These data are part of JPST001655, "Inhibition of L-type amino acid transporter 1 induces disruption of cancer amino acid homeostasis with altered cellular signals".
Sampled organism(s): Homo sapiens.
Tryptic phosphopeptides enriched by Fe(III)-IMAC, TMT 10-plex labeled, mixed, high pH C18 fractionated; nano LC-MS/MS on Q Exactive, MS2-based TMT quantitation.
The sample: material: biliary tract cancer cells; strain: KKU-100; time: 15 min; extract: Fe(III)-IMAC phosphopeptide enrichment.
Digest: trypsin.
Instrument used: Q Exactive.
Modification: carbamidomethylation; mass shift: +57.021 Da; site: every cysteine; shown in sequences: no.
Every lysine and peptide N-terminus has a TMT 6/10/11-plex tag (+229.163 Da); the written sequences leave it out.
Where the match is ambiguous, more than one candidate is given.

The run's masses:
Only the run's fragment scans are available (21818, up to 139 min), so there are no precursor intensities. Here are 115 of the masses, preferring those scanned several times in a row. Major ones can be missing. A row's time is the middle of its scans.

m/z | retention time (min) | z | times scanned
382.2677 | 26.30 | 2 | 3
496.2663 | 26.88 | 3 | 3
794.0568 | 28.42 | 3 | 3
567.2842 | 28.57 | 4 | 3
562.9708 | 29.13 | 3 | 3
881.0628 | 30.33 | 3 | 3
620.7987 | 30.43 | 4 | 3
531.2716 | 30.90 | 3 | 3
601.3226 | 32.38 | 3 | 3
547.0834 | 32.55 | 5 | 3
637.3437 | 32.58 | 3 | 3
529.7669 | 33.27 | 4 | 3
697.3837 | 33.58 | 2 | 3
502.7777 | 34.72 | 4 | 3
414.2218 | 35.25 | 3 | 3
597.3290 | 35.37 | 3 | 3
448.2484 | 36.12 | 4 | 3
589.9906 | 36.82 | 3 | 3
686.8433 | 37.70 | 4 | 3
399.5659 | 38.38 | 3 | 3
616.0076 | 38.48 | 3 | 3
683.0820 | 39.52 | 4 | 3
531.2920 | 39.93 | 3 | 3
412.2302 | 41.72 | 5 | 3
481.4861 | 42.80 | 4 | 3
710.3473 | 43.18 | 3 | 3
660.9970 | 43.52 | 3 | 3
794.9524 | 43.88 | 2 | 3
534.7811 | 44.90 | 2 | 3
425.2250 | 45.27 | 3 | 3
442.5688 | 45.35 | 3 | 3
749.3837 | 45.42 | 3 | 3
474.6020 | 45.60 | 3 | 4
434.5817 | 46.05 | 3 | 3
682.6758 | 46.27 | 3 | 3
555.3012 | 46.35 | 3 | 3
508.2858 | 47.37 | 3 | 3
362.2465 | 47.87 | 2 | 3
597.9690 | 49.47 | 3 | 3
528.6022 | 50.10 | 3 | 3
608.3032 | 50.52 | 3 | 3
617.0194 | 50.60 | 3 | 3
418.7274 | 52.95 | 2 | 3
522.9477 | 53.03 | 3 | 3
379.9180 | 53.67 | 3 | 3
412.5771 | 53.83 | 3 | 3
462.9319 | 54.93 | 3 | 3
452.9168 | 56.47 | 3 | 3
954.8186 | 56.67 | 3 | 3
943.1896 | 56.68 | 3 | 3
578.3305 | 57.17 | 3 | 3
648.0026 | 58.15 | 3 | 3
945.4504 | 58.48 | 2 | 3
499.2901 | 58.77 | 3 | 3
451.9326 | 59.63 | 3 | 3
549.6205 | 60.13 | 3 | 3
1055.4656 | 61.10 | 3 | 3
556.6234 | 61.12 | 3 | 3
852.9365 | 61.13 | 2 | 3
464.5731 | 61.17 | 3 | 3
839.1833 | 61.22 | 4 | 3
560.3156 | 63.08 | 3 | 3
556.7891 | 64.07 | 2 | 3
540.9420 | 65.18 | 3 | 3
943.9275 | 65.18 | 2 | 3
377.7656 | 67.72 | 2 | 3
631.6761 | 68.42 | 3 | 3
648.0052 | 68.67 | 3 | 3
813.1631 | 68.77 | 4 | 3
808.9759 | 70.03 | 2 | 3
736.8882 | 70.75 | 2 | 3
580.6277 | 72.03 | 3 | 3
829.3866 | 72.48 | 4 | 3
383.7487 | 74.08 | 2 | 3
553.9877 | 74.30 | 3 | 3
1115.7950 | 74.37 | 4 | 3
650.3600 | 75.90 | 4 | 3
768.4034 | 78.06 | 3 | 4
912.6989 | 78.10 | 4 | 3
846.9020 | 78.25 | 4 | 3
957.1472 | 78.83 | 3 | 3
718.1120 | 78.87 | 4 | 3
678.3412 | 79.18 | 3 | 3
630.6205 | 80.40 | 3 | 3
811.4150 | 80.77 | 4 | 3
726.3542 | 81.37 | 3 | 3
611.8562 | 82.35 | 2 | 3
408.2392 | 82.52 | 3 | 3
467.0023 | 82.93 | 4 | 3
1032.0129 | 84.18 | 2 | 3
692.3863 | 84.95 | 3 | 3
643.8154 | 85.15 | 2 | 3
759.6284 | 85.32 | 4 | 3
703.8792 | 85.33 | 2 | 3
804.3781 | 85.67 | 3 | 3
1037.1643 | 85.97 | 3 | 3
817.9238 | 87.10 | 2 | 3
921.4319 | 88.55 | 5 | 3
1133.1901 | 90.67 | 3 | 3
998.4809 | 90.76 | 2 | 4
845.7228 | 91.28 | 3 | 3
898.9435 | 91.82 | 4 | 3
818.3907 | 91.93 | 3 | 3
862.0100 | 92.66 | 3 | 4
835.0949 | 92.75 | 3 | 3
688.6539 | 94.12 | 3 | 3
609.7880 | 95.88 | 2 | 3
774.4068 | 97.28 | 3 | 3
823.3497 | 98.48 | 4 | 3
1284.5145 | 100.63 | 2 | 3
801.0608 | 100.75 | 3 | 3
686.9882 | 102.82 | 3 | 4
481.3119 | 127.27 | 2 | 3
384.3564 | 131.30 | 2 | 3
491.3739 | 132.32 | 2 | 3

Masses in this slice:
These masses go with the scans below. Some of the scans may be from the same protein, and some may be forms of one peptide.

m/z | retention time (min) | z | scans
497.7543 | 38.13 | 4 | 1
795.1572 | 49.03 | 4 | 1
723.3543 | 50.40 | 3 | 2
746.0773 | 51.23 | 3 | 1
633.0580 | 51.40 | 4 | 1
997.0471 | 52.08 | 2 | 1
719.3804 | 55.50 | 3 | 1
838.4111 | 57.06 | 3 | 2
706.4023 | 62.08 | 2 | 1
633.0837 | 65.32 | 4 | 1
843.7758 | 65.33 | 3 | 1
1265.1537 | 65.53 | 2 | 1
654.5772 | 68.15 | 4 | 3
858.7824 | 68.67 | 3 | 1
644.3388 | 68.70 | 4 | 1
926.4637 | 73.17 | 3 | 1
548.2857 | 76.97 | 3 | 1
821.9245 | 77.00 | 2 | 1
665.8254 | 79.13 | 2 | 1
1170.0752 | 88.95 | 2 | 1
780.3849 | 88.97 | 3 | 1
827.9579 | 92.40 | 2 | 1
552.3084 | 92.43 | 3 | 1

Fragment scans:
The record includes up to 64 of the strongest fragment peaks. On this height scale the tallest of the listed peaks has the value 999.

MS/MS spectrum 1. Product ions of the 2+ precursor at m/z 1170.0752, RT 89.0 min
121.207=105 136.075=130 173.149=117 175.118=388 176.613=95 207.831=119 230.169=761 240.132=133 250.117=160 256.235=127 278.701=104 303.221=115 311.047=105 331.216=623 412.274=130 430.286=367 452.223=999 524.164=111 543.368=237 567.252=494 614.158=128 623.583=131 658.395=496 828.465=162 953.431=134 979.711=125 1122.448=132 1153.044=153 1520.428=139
Interpreted peaks: 136.08 is imm Y, 175.12 is y1, 230.17 is tag ion, 303.22 is a1, 331.22 is b1, 412.27 is b2-H2O, 430.29 is b2, 452.22 is y3, 543.37 is b3, 567.25 is y4, 658.40 is b4, 828.47 is b6-H3PO4, 953.43 is y8
Proposed sequence: TVLDT[+79.9663]SYALIGETVN[+0.9840]NYR
P(correct): 90%
Other candidates: none close

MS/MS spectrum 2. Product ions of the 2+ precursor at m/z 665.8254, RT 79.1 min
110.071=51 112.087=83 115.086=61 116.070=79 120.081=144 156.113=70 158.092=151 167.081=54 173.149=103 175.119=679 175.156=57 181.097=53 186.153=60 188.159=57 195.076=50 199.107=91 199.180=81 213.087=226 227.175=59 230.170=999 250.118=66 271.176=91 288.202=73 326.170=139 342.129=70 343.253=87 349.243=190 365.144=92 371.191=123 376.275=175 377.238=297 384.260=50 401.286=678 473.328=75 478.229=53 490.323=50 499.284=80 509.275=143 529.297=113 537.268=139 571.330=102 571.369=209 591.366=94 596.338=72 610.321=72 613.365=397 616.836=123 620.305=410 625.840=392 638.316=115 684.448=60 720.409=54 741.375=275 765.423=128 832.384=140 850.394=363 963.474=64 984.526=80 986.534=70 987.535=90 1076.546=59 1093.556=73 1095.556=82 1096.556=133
Interpreted peaks: 112.09 is imm R-NH3, 120.08 is imm F, 158.09 is y1-NH3, 175.12 is y1, 230.17 is tag ion, 271.18 is y2-NH3, 288.20 is y2, 326.17 is int PDL, 349.24 is a1, 377.24 is b1, 384.26 is y3-NH3, 401.29 is y3, 499.28 is y4-NH3, 509.28 is a2, 537.27 is b2, 596.34 is y5-NH3, 613.37 is y5, 616.84 is parent-H3PO4(2+), 620.31 is b3-H3PO4, 832.38 is b5-H3PO4
Proposed sequence: FCT[+79.9663]PDLLR
P(correct): 99%
Other candidates: none close

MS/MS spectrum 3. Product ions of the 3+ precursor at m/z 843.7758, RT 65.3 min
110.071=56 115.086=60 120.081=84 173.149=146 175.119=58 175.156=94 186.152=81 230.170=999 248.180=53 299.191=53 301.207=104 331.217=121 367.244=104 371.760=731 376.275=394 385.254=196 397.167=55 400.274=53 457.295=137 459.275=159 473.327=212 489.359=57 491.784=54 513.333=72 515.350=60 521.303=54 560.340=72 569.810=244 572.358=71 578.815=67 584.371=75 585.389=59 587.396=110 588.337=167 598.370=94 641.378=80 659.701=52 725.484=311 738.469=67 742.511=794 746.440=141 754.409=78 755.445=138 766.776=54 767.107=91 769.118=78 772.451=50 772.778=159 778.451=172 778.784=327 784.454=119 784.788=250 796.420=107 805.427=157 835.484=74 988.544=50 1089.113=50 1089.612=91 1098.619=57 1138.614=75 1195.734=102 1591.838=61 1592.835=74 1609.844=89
Interpreted peaks: 230.17 is tag ion, 331.22 is b1, 367.24 is int PLR, 371.76 is y4(2+), 376.28 is y1, 459.28 is b2, 491.78 is b7-H3PO4(2+), 515.35 is y2-NH3, 572.36 is b3, 598.37 is y8(2+), 641.38 is b4-H3PO4, 725.48 is y4-NH3, 742.51 is y4, 1195.73 is y8
Proposed sequence: TQLS[+79.9663]QGRSS[+79.9663]PQLDPLRK
P(correct): 60%
Other candidates: TQLS[+79.9663]QGRS[+79.9663]SPQLDPLRK (25%); something unlisted (15%)
Positional isomers that this scan does not fully resolve.

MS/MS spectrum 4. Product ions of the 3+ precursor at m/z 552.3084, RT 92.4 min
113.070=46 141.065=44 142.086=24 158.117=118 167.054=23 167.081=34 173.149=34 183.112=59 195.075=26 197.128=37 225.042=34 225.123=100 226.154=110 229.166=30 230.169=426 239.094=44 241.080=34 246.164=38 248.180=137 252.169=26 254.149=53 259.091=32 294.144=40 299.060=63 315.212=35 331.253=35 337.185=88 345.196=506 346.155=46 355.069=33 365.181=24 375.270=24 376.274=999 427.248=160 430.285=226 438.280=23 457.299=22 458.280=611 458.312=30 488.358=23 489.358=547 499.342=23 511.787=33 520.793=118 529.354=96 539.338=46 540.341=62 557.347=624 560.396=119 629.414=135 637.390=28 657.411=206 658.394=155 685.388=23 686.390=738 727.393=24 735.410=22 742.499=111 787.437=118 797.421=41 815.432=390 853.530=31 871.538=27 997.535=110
Interpreted peaks: 230.17 is tag ion, 241.08 is int EE-H2O, 259.09 is int EE, 315.21 is y4-H3PO4(2+), 345.20 is b1, 376.27 is y1, 430.29 is a2, 458.28 is b2, 489.36 is y2, 529.35 is a3, 539.34 is b3-H2O, 557.35 is b3, 560.40 is y3, 629.41 is y4-H3PO4, 658.39 is a4, 686.39 is b4, 727.39 is y4, 742.50 is y5-H3PO4, 787.44 is a5, 797.42 is b5-H2O, 815.43 is b5, 871.54 is y6-H3PO4, 997.54 is b7-H3PO4
Proposed sequence: DIVEELS[+79.9663]ALK
P(correct): 99%
Other candidates: none close

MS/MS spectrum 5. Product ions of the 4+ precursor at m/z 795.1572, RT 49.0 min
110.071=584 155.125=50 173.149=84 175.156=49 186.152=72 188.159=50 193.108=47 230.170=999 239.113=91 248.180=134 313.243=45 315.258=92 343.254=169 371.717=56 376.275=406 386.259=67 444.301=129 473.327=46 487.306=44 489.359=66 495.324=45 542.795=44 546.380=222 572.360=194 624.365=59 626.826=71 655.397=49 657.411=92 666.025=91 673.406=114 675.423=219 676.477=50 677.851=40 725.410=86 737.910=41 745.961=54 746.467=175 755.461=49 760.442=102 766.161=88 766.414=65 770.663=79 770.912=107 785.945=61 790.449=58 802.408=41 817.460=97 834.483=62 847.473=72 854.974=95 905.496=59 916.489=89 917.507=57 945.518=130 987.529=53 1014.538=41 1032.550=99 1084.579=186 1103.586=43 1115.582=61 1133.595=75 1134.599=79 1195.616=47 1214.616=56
Interpreted peaks: 110.07 is imm H, 230.17 is tag ion, 239.11 is int TH, 315.26 is a1, 343.25 is b1, 376.28 is y1, 444.30 is b2, 487.31 is int KE, 489.36 is y2, 495.32 is int HK, 542.80 is y9-H3PO4(2+), 546.38 is y3, 572.36 is b3, 624.37 is int HKE, 626.83 is b10-H2O(2+), 655.40 is b4-H2O, 657.41 is y4-H2O, 673.41 is b4, 675.42 is y4, 725.41 is int THKE, 760.44 is b5, 785.95 is y11-H3PO4(2+), 790.45 is y5, 817.46 is b6, 847.47 is y6, 916.49 is y7-H3PO4, 945.52 is b7, 987.53 is y8-H3PO4, 1014.54 is b8-H2O, 1032.55 is b8, 1084.58 is y9-H3PO4, 1115.58 is b9-H2O, 1133.60 is b9, 1134.60 is b9 13C
Proposed sequence: LTQTSGQSTHTHKEPAS[+79.9663]GDEGIK selected as M+1
P(correct): 99%
Other candidates: none close

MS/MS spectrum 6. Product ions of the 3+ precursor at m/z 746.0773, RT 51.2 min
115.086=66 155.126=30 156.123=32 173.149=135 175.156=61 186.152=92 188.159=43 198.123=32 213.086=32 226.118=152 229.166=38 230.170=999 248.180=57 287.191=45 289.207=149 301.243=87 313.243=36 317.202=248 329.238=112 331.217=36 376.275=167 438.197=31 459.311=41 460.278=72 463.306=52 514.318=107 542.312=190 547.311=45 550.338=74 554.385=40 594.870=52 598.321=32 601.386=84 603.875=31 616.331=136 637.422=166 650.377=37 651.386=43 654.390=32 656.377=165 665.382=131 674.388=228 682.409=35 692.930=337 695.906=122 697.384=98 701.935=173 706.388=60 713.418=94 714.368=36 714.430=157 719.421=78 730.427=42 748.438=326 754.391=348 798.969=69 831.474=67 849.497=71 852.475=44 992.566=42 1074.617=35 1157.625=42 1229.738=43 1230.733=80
Interpreted peaks: 230.17 is tag ion, 289.21 is a1, 317.20 is b1, 376.28 is y1, 438.20 is int PQPD, 463.31 is y2, 514.32 is a3, 542.31 is b3, 550.34 is y3, 554.39 is int PVK, 594.87 is y7-H3PO4(2+), 651.39 is y4, 654.39 is b8(2+), 692.93 is y9-H3PO4(2+), 695.91 is b9-H3PO4(2+), 713.42 is parent-H3PO4(3+), 730.43 is y5-H2O, 748.44 is y5, 754.39 is b5, 798.97 is y11-H3PO4(2+), 831.47 is y6-H3PO4
Proposed sequence: SPQPDPVKT[+79.9663]PTSSK
P(correct): 99%
Other candidates: none close

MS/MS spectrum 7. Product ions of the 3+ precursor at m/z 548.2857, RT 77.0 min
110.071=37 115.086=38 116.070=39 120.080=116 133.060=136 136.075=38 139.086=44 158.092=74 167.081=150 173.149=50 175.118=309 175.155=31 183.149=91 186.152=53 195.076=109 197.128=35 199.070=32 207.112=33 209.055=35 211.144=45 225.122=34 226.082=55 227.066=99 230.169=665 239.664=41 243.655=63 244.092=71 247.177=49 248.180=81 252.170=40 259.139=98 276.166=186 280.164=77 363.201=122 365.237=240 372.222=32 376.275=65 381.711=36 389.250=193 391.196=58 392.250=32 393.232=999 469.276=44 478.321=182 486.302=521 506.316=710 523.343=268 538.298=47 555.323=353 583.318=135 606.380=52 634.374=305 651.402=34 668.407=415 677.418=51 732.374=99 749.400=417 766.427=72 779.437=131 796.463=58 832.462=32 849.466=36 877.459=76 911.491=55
Interpreted peaks: 136.08 is imm Y, 158.09 is y1-NH3, 175.12 is y1, 183.15 is int PL-CO, 211.14 is int PL, 230.17 is tag ion, 243.66 is y4(2+), 244.09 is int QD, 259.14 is y2-NH3, 276.17 is y2, 365.24 is a1, 372.22 is y3-NH3, 389.25 is y3, 393.23 is b1, 469.28 is y4-NH3, 478.32 is a2, 486.30 is y4, 506.32 is b2, 555.32 is y5-H3PO4, 606.38 is a3, 634.37 is b3, 668.41 is y6-H3PO4, 732.37 is b4-NH3, 749.40 is b4, 796.46 is y7-H3PO4, 849.47 is a5, 877.46 is b5, 911.49 is y8-H3PO4
Proposed sequence: YLQDQLS[+79.9663]PLTR
P(correct): 99%
Other candidates: none close

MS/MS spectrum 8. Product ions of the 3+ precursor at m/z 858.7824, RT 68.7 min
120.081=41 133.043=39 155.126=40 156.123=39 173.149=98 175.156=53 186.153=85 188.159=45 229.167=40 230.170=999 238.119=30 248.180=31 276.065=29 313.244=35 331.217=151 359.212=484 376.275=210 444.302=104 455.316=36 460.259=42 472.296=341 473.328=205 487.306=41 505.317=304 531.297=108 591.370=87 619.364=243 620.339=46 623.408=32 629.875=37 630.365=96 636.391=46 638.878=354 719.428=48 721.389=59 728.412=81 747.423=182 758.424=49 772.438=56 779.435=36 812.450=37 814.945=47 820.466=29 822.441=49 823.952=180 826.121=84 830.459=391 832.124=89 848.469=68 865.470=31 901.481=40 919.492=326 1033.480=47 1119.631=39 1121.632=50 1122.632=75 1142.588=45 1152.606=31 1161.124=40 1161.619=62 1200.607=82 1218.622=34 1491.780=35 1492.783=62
Interpreted peaks: 120.08 is imm F, 230.17 is tag ion, 331.22 is a1, 359.21 is b1, 376.28 is y1, 444.30 is a2, 455.32 is int KP, 472.30 is b2, 487.31 is y2-H2O, 505.32 is y2, 591.37 is a3, 619.36 is b3, 620.34 is y3, 629.88 is y7-H2O(2+), 630.37 is y7-NH3(2+), 638.88 is y7(2+), 719.43 is a4, 721.39 is y4, 728.41 is int PGTDK, 747.42 is b4, 779.44 is b10-H3PO4(2+), 814.95 is y11-H2O(2+), 822.44 is y5, 823.95 is y11(2+), 826.12 is parent-H3PO4(3+), 830.46 is b5-H3PO4, 865.47 is y12-H3PO4(2+), 901.48 is y6-H2O, 919.49 is y6, 1200.61 is b9-H3PO4
Proposed sequence: ELFQT[+79.9663]PGTDKPTTDEK
P(correct): 70%
Other candidates: ELFQTPGT[+79.9663]DKPTTDEK (30%)
Positional isomers that this scan does not fully resolve.

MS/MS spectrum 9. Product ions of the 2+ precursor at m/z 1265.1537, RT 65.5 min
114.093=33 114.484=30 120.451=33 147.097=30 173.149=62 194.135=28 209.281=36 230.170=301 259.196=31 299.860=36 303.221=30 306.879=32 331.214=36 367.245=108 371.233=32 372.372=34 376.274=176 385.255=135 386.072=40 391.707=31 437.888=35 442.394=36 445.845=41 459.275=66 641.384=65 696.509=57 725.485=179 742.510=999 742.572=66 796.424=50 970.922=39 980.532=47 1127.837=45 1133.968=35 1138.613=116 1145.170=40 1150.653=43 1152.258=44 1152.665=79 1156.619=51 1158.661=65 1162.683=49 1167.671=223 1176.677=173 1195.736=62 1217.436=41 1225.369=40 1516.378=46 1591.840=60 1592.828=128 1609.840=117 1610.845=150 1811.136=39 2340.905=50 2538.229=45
Interpreted peaks: 230.17 is tag ion, 303.22 is a1, 331.21 is b1, 367.25 is int PLR, 376.27 is y1, 459.28 is b2, 641.38 is b4-H3PO4, 725.49 is y4-NH3, 742.51 is y4, 1195.74 is y8
Proposed sequence: TQLS[+79.9663]QGRSS[+79.9663]PQLDPLRK
P(correct): 60%
Other candidates: TQLSQGRS[+79.9663]S[+79.9663]PQLDPLRK (20%); TQLS[+79.9663]QGRS[+79.9663]SPQLDPLRK (10%)
Positional isomers that this scan does not fully resolve.

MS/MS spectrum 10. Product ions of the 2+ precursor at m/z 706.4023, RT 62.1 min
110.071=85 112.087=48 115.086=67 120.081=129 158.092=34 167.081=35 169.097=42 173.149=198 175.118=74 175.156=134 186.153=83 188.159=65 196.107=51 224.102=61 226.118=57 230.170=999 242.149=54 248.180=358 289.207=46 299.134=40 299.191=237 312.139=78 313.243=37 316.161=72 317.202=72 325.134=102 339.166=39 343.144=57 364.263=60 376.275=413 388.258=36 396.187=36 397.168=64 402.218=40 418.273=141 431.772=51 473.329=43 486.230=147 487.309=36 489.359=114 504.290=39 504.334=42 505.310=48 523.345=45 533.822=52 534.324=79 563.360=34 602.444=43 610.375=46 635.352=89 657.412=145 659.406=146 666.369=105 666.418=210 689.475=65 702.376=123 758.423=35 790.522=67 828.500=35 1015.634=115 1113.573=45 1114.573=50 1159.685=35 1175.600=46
Interpreted peaks: 230.17 is tag ion, 376.28 is y1, 397.17 is b1, 489.36 is y2, 602.44 is y3, 657.41 is parent-H3PO4(2+), 689.48 is y4, 790.52 is y5, 1015.63 is y7
Proposed sequence: S[+79.9663]PQTSILK
P(correct): 99%
Other candidates: none close

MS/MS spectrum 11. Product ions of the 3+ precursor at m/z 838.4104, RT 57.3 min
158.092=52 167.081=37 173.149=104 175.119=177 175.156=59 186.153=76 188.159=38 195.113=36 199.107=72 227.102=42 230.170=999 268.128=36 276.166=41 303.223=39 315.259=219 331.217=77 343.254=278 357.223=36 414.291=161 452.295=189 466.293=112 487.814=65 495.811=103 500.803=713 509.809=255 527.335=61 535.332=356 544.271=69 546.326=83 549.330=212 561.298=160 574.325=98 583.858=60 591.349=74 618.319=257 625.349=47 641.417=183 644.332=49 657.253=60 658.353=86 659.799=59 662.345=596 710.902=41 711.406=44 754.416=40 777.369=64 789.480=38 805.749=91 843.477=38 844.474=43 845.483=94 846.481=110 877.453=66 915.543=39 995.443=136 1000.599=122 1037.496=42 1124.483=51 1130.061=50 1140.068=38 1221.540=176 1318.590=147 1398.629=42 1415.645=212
Interpreted peaks: 158.09 is y1-NH3, 175.12 is y1, 195.11 is int PP, 199.11 is int TP, 227.10 is int PE, 230.17 is tag ion, 276.17 is y2, 315.26 is a1, 343.25 is b1, 414.29 is b2, 466.29 is b4(2+), 500.80 is b5-H3PO4(2+), 544.27 is y5-NH3, 546.33 is a3, 549.33 is b6-H3PO4(2+), 561.30 is y5, 574.33 is b3, 644.33 is y6-H2O, 657.25 is int PPESMD, 659.80 is y12(2+), 662.35 is y6, 710.90 is b9-H3PO4(2+), 711.41 is b9-H3PO4(2+) 13C, 754.42 is b10-H3PO4(2+), 777.37 is y7, 805.75 is parent-H3PO4(3+), 877.45 is b12-H3PO4(2+), 995.44 is y9, 1000.60 is b5-H3PO4, 1124.48 is y10, 1221.54 is y11, 1318.59 is y12, 1398.63 is y13-NH3, 1415.65 is y13
Proposed sequence: IACKS[+79.9663]PPPESMDTPTSTR
P(correct): 99%
Other candidates: none close

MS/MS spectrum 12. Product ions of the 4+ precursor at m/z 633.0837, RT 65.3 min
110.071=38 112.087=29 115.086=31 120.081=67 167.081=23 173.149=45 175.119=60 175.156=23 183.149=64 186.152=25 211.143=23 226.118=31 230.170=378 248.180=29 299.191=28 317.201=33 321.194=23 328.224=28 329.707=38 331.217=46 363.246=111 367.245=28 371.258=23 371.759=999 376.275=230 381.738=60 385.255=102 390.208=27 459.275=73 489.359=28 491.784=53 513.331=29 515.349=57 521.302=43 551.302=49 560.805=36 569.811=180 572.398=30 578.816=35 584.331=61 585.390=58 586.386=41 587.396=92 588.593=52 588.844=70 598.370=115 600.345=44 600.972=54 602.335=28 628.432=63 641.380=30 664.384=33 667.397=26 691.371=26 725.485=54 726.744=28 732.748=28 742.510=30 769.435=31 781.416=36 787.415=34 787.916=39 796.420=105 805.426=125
Interpreted peaks: 112.09 is imm R-NH3, 183.15 is int PL-CO, 211.14 is int PL, 226.12 is int PQ, 230.17 is tag ion, 331.22 is b1, 363.25 is y4-NH3(2+), 367.25 is int PLR, 371.76 is y4(2+), 376.28 is y1, 459.28 is b2, 491.78 is b7-H3PO4(2+), 515.35 is y2-NH3, 598.37 is y8(2+), 628.43 is y3-NH3, 641.38 is b4-H3PO4, 725.49 is y4-NH3, 742.51 is y4, 769.44 is b5-H3PO4
Proposed sequence: TQLS[+79.9663]QGRSS[+79.9663]PQLDPLRK
P(correct): 75%
Other candidates: TQLS[+79.9663]QGRS[+79.9663]SPQLDPLRK (15%); something unlisted (10%)
Positional isomers that this scan does not fully resolve.

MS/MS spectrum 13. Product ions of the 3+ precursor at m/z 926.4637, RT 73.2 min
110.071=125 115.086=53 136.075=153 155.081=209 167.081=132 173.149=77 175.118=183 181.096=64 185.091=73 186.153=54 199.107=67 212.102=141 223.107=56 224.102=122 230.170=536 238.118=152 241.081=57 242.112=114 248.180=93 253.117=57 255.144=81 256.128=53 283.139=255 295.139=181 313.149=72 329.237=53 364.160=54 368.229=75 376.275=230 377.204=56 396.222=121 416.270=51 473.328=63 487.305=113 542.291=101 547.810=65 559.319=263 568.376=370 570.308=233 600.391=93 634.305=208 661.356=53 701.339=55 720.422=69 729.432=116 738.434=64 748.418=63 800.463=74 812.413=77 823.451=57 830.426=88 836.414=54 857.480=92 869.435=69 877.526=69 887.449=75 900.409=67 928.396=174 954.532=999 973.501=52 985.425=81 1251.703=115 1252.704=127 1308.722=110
Interpreted peaks: 175.12 is y1, 212.10 is int GPG, 224.10 is int GPS-H2O, 230.17 is tag ion, 238.12 is int PGT-H2O, 242.11 is int GPS, 256.13 is int PGT, 283.14 is int PGGA, 313.15 is int GPGT, 377.20 is b1, 396.22 is int PGGAL, 542.29 is y5-NH3, 559.32 is y5, 634.31 is b4-H3PO4, 800.46 is y8, 830.43 is b6-H3PO4, 857.48 is y9, 887.45 is b7-H3PO4, 900.41 is a6, 928.40 is b6, 954.53 is y10, 985.43 is b7, 1251.70 is y13, 1252.70 is y13 13C, 1308.72 is y14
Proposed sequence: M[+15.9949]TSS[+79.9663]PVGPGTASAGPSLPGGALPTSVR
P(correct): 65%
Other candidates: M[+15.9949]TS[+79.9663]SPVGPGTASAGPSLPGGALPTSVR (20%); M[+15.9949]T[+79.9663]SSPVGPGTASAGPSLPGGALPTSVR (10%)
Positional isomers that this scan does not fully resolve.

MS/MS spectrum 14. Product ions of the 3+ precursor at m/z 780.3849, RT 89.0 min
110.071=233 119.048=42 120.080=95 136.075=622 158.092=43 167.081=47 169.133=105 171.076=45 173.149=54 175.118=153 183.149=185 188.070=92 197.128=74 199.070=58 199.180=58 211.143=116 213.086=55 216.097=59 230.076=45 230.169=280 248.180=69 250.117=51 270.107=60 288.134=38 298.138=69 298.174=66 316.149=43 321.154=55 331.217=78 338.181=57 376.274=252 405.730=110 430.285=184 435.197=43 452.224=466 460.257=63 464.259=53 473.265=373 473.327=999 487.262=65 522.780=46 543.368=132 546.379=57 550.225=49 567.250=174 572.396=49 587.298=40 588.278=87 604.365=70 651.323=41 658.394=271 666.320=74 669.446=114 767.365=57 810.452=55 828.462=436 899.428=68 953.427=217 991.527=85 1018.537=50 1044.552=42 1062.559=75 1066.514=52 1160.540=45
The same neutral mass as scan 1, at another charge and at about the same time. A modification may sit on another residue here, which would move the fragments between the two sites. The peaks in common include that scan's b1, b2, b3, b4, y1, y3, y4 and y8.
Interpreted peaks: 136.08 is imm Y, 158.09 is y1-NH3, 175.12 is y1, 230.08 is int N[+0.9840]N, 230.17 is tag ion, 298.14 is int TVN[+0.9840]-H2O, 316.15 is int TVN[+0.9840], 321.15 is y2-NH3, 331.22 is b1, 338.18 is y2, 430.29 is b2, 435.20 is y3-NH3, 452.22 is y3, 543.37 is b3, 550.23 is y4-NH3, 567.25 is y4, 658.39 is b4, 666.32 is y5, 767.37 is y6, 828.46 is b6-H3PO4, 953.43 is y8, 991.53 is b7-H3PO4, 1062.56 is b8-H3PO4, 1066.51 is y9, 1160.54 is b8
Proposed sequence: TVLDTS[+79.9663]YALIGETVN[+0.9840]NYR
P(correct): 90%
Other candidates: none close

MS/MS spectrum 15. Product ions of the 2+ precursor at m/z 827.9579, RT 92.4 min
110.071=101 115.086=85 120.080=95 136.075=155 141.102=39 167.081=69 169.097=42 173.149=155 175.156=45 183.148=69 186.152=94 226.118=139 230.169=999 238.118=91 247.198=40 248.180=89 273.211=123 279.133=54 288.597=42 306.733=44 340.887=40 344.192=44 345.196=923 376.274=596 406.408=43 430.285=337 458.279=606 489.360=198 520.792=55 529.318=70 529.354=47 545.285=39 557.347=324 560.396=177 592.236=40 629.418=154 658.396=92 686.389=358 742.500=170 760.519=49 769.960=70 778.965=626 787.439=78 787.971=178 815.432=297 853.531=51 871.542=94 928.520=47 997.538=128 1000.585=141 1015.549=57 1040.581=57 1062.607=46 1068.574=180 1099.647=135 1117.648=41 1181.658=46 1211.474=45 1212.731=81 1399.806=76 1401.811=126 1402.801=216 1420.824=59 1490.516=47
The same neutral mass as scan 4, in a different charge state and at about the same time. Shared peaks include scan 4's b1, b2, b3, b4, b5, y1, y2 and y3.
Interpreted peaks: 230.17 is tag ion, 345.20 is b1, 376.27 is y1, 430.29 is a2, 458.28 is b2, 489.36 is y2, 529.35 is a3, 557.35 is b3, 560.40 is y3, 629.42 is y4-H3PO4, 658.40 is a4, 686.39 is b4, 742.50 is y5-H3PO4, 778.97 is parent-H3PO4(2+), 787.44 is a5, 815.43 is b5, 871.54 is y6-H3PO4, 928.52 is b6, 997.54 is b7-H3PO4, 1000.59 is y7-H3PO4, 1068.57 is b8-H3PO4, 1099.65 is y8-H3PO4, 1181.66 is b9-H3PO4, 1212.73 is y9-H3PO4
Proposed sequence: DIVEELS[+79.9663]ALK
P(correct): 99%
Other candidates: none close

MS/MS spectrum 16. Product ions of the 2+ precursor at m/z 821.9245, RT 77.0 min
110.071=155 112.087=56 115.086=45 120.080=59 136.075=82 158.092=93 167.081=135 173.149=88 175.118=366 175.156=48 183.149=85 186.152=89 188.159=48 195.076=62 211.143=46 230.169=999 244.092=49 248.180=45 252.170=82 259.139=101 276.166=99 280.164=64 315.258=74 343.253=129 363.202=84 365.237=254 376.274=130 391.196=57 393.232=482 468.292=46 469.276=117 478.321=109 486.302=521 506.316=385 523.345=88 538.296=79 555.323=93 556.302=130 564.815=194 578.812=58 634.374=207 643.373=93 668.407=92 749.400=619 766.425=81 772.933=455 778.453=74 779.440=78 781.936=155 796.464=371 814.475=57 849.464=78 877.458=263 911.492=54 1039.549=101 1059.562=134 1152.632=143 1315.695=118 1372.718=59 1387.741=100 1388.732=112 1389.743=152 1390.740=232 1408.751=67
Same neutral mass as scan 7, in a different charge state and at about the same time. The peaks in common include scan 7's b1, b2, b3, b4, b5, y1, y2 and y4.
Interpreted peaks: 112.09 is imm R-NH3, 136.08 is imm Y, 158.09 is y1-NH3, 175.12 is y1, 183.15 is int PL-CO, 211.14 is int PL, 230.17 is tag ion, 244.09 is int QD, 259.14 is y2-NH3, 276.17 is y2, 365.24 is a1, 393.23 is b1, 468.29 is y4-H2O, 469.28 is y4-NH3, 478.32 is a2, 486.30 is y4, 506.32 is b2, 555.32 is y5-H3PO4, 634.37 is b3, 668.41 is y6-H3PO4, 749.40 is b4, 772.93 is parent-H3PO4(2+), 796.46 is y7-H3PO4, 849.46 is a5, 877.46 is b5, 911.49 is y8-H3PO4, 1039.55 is y9-H3PO4, 1059.56 is b7-H3PO4, 1152.63 is y10-H3PO4
Proposed sequence: YLQDQLS[+79.9663]PLTR
P(correct): 99%
Other candidates: none close

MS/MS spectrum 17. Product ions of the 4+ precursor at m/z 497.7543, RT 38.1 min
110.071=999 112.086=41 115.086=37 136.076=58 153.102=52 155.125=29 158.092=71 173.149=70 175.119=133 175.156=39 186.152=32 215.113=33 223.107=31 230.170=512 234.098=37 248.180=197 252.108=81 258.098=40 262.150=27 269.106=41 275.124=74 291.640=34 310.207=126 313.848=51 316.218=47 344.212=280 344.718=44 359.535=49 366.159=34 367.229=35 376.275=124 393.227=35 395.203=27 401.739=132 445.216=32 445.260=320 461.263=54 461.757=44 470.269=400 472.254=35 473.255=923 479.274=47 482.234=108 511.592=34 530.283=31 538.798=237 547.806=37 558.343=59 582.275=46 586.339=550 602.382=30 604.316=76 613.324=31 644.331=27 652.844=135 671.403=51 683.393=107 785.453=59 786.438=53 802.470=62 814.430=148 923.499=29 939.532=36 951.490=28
Interpreted peaks: 110.07 is imm H, 112.09 is imm R-NH3, 230.17 is tag ion, 252.11 is int HN, 269.11 is int MH, 275.12 is int HH, 310.21 is y3(2+), 316.22 is a1, 344.21 is b1, 344.72 is y4-H3PO4(2+), 366.16 is int PMH, 376.28 is y1, 401.74 is y5-H3PO4(2+), 445.26 is a2, 470.27 is y6-H3PO4(2+), 473.26 is b2, 538.80 is y7-H3PO4(2+), 558.34 is a3, 586.34 is b3, 602.38 is y3-NH3, 604.32 is y8-H3PO4(2+), 652.84 is y9-H3PO4(2+), 683.39 is b4, 786.44 is a5, 802.47 is y5-H3PO4, 814.43 is b5, 923.50 is a6, 939.53 is y6-H3PO4, 951.49 is b6
Proposed sequence: NELPMHHNS[+79.9663]SRK
P(correct): 95%
Other candidates: none close

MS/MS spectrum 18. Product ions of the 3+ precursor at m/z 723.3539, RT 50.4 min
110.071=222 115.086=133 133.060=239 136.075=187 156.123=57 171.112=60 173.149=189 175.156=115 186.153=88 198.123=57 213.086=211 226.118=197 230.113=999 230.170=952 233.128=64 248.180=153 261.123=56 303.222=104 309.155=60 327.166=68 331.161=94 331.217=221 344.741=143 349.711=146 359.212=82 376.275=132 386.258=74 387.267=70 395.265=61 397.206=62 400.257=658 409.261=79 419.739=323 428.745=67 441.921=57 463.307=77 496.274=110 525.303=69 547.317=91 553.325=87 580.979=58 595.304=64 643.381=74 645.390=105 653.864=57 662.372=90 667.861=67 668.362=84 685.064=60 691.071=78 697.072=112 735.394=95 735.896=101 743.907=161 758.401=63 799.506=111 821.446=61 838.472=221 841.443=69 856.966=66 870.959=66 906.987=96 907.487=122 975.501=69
Interpreted peaks: 133.06 is y1, 136.08 is imm Y, 213.09 is y2-NH3, 230.11 is y2, 230.17 is tag ion, 303.22 is a1, 309.16 is int PQT-H2O, 327.17 is int PQT, 331.16 is y3, 331.22 is b1, 349.71 is b4(2+), 419.74 is b6-H3PO4(2+), 595.30 is b8(2+), 838.47 is b6-H3PO4
Proposed sequence: TPNRAS[+79.9663]PRPYYPQTPN
P(correct): 80%
Other candidates: something unlisted (20%)

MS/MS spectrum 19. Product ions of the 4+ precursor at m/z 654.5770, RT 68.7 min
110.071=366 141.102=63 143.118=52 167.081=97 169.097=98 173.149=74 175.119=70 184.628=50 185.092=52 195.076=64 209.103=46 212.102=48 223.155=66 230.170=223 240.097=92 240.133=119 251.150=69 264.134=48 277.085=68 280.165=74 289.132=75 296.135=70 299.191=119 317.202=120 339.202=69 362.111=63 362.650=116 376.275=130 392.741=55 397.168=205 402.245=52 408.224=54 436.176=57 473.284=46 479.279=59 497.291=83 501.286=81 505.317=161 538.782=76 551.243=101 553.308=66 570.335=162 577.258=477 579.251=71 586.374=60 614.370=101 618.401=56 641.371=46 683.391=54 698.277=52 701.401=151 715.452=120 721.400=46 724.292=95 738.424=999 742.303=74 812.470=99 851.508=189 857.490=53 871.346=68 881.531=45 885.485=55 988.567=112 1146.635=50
Interpreted peaks: 110.07 is imm H, 141.10 is int PA-CO, 169.10 is int PA, 175.12 is y1, 209.10 is int AH, 223.16 is int HL-CO, 230.17 is tag ion, 240.13 is int APA, 251.15 is int HL, 277.09 is int M[+15.9949]E, 296.14 is int SAH, 339.20 is int PAAV, 397.17 is b1, 402.25 is y4, 408.22 is int PAPAA, 473.28 is y5, 497.29 is b3-H3PO4, 553.31 is y6-NH3, 570.34 is y6, 577.26 is b3-H2O, 641.37 is y7, 721.40 is y8-NH3, 724.29 is b4-H2O, 738.42 is y8, 742.30 is b4, 851.51 is y9, 871.35 is b5, 988.57 is y10, 1146.64 is y12
Proposed sequence: S[+79.9663]PTM[+15.9949]EQAVQTASAHLPAPAAVGR
P(correct): 95%
Other candidates: none close

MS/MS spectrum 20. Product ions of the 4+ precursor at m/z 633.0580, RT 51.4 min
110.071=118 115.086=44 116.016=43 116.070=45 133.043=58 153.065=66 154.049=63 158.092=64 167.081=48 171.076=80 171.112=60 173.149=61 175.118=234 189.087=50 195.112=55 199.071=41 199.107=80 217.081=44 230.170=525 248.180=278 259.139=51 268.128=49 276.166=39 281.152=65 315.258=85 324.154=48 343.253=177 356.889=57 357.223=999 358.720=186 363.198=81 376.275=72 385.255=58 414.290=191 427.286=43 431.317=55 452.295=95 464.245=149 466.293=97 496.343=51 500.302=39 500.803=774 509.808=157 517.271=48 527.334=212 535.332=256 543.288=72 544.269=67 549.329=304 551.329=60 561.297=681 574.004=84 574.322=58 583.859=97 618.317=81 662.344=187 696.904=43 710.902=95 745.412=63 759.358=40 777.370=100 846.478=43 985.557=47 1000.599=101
Compared with scan 11, this peptide measures about 15.99 Da heavier. Shared peaks include that scan's b2, b3, b4(2+), y1, y2, y5, y6 and y7.
Interpreted peaks: 133.04 is imm C(cam), 158.09 is y1-NH3, 171.08 is int TS-H2O, 171.11 is int TP-CO, 175.12 is y1, 189.09 is int TS, 195.11 is int PP, 199.07 is int ES-H2O, 199.11 is int TP, 217.08 is int ES, 230.17 is tag ion, 259.14 is y2-NH3, 276.17 is y2, 281.15 is y5(2+), 315.26 is a1, 324.15 is int PPE, 343.25 is b1, 363.20 is y3, 414.29 is b2, 464.25 is y4, 466.29 is b4(2+), 500.80 is b5-H3PO4(2+), 543.29 is y5-H2O, 544.27 is y5-NH3, 549.33 is b6-H3PO4(2+), 561.30 is y5, 574.32 is b3, 662.34 is y6, 710.90 is b9-H3PO4(2+), 759.36 is y7-H2O, 777.37 is y7, 1000.60 is b5-H3PO4
Proposed sequence: IACKS[+79.9663]PPPESM[+15.9949]DTPTSTR
P(correct): 99%
Other candidates: none close

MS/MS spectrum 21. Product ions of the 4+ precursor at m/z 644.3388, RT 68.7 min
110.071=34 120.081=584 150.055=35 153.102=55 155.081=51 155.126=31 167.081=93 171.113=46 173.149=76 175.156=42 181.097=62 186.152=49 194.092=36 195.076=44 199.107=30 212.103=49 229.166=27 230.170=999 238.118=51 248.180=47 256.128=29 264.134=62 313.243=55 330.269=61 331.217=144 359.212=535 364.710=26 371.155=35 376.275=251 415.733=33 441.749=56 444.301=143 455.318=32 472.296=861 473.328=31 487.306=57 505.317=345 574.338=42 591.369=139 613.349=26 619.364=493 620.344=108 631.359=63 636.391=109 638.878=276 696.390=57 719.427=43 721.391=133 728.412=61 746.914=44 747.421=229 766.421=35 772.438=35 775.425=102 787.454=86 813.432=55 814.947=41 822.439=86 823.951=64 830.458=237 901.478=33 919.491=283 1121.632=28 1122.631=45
Interpreted peaks: 120.08 is imm F, 155.08 is int PG, 171.11 is int PT-CO, 181.10 is int PT-H2O, 199.11 is int PT, 230.17 is tag ion, 238.12 is int PGT-H2O, 256.13 is int PGT, 331.22 is a1, 359.21 is b1, 371.16 is int PGTD, 376.28 is y1, 444.30 is a2, 455.32 is int KP, 472.30 is b2, 487.31 is y2-H2O, 505.32 is y2, 574.34 is int TDK, 591.37 is a3, 619.36 is b3, 620.34 is y3, 631.36 is int GTDK, 638.88 is y7(2+), 696.39 is y8(2+), 719.43 is a4, 721.39 is y4, 728.41 is int PGTDK, 746.91 is y9(2+), 747.42 is b4, 766.42 is y10-H2O(2+), 775.43 is y10(2+), 814.95 is y11-H2O(2+), 822.44 is y5, 823.95 is y11(2+), 830.46 is b5-H3PO4, 901.48 is y6-H2O, 919.49 is y6
Proposed sequence: ELFQT[+79.9663]PGTDKPTTDEK
P(correct): 99%
Other candidates: none close

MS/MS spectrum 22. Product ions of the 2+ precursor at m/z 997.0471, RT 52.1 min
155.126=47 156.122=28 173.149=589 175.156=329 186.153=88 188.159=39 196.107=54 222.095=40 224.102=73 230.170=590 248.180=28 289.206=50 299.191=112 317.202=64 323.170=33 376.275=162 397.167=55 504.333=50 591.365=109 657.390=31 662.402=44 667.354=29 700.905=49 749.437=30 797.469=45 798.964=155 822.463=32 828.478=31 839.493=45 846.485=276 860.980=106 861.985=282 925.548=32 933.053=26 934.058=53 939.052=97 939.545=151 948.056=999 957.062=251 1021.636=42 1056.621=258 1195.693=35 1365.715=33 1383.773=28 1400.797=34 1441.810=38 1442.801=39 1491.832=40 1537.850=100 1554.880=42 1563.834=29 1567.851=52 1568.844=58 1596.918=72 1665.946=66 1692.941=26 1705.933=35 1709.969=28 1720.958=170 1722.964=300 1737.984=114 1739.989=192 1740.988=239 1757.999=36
Interpreted peaks: 230.17 is tag ion, 376.28 is y1, 397.17 is b1, 504.33 is y2, 591.37 is y3, 657.39 is y10(2+), 662.40 is y4, 700.91 is y11(2+), 749.44 is y5, 798.96 is y13(2+), 828.48 is y6-H2O, 839.49 is b6-H3PO4, 846.49 is y6, 948.06 is parent-H3PO4(2+), 1056.62 is y8, 1195.69 is y9-NH3, 1383.77 is y11-NH3, 1400.80 is y11, 1596.92 is y13
Proposed sequence: S[+79.9663]PVSTRPLPSASQK
P(correct): 99%
Other candidates: none close

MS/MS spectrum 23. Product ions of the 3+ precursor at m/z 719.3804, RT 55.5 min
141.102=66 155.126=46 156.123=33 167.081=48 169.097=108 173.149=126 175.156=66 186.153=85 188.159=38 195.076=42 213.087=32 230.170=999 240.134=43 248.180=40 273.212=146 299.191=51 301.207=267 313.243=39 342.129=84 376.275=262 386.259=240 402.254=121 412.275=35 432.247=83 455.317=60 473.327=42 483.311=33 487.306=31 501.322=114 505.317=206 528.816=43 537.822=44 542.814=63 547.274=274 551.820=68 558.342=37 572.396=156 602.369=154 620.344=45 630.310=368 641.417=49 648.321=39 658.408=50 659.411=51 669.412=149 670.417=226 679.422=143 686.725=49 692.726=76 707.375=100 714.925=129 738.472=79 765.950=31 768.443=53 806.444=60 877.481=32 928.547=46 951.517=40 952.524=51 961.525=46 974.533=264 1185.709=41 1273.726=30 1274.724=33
Interpreted peaks: 230.17 is tag ion, 273.21 is a1, 301.21 is b1, 376.28 is y1, 432.25 is b2, 487.31 is y2-H2O, 505.32 is y2, 542.81 is b6-H3PO4(2+), 547.27 is b3, 620.34 is y3, 630.31 is b4-H3PO4, 686.73 is parent-H3PO4(3+), 707.38 is y4, 714.93 is y9(2+), 806.44 is y5, 877.48 is y6, 974.53 is y7
Proposed sequence: AMDT[+79.9663]PKPAVSDEK
P(correct): 99%
Other candidates: none close

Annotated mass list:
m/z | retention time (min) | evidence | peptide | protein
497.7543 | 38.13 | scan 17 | NELPMHHNS[+79.9663]SRK | CENPC
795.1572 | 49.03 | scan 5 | LTQTSGQSTHTHKEPAS[+79.9663]GDEGIK selected as M+1 | MKI67
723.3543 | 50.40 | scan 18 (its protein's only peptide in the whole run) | TPNRAS[+79.9663]PRPYYPQTPN (uncertain) | NCOA6, if the peptide is right (rests on one peptide)
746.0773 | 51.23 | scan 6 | SPQPDPVKT[+79.9663]PTSSK | MKI67
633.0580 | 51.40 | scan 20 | IACKS[+79.9663]PPPESM[+15.9949]DTPTSTR | MKI67
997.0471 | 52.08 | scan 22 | S[+79.9663]PVSTRPLPSASQK | LSM14A
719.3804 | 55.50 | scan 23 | AMDT[+79.9663]PKPAVSDEK | MKI67
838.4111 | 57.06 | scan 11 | IACKS[+79.9663]PPPESMDTPTSTR | MKI67
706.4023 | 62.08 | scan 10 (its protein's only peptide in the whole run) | S[+79.9663]PQTSILK | RNF214 (rests on one peptide)
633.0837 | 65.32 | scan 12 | TQLS[+79.9663]QGRSS[+79.9663]PQLDPLRK (site uncertain) | LSM14A
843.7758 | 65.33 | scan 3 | TQLS[+79.9663]QGRSS[+79.9663]PQLDPLRK (site uncertain) | LSM14A
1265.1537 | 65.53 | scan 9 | TQLS[+79.9663]QGRSS[+79.9663]PQLDPLRK (site uncertain) | LSM14A
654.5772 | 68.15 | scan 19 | S[+79.9663]PTM[+15.9949]EQAVQTASAHLPAPAAVGR | LSM14A
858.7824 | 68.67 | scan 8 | ELFQT[+79.9663]PGTDKPTTDEK (site uncertain) | MKI67
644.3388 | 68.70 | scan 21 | ELFQT[+79.9663]PGTDKPTTDEK | MKI67
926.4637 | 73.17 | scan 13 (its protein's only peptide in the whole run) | M[+15.9949]TSS[+79.9663]PVGPGTASAGPSLPGGALPTSVR (site uncertain) | NCOA6 (rests on one peptide)
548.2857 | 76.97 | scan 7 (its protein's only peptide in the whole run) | YLQDQLS[+79.9663]PLTR | TNIP1 (rests on one peptide)
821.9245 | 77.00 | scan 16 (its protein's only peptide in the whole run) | YLQDQLS[+79.9663]PLTR | TNIP1 (rests on one peptide)
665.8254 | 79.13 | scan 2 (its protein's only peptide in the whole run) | FCT[+79.9663]PDLLR | CFAP418 (rests on one peptide)
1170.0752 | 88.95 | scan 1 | TVLDT[+79.9663]SYALIGETVN[+0.9840]NYR | CENPC
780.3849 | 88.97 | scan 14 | TVLDTS[+79.9663]YALIGETVN[+0.9840]NYR | CENPC
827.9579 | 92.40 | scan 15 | DIVEELS[+79.9663]ALK | MKI67
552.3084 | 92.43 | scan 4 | DIVEELS[+79.9663]ALK | MKI67

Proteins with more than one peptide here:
- Scans 1, 14 and 17: 2 peptides of Centromere protein C (CENPC, Q03188). These scans cover residues 379-396 and 548-559 of its 943 residues.
- Scans 3, 9, 12, 19 and 22: 3 peptides of Protein LSM14 homolog A (LSM14A, Q8ND56). These scans cover residues 175-214 and 216-229 of its 463 residues.
- Scans 4, 5, 6, 8, 11, 15, 20, 21 and 23: 6 peptides of Proliferation marker protein Ki-67 (MKI67, P46013). These scans cover residues 1983-1996, 2101-2118, 2129-2138, 2321-2336, 2386-2398 and 2622-2644 of its 3256 residues.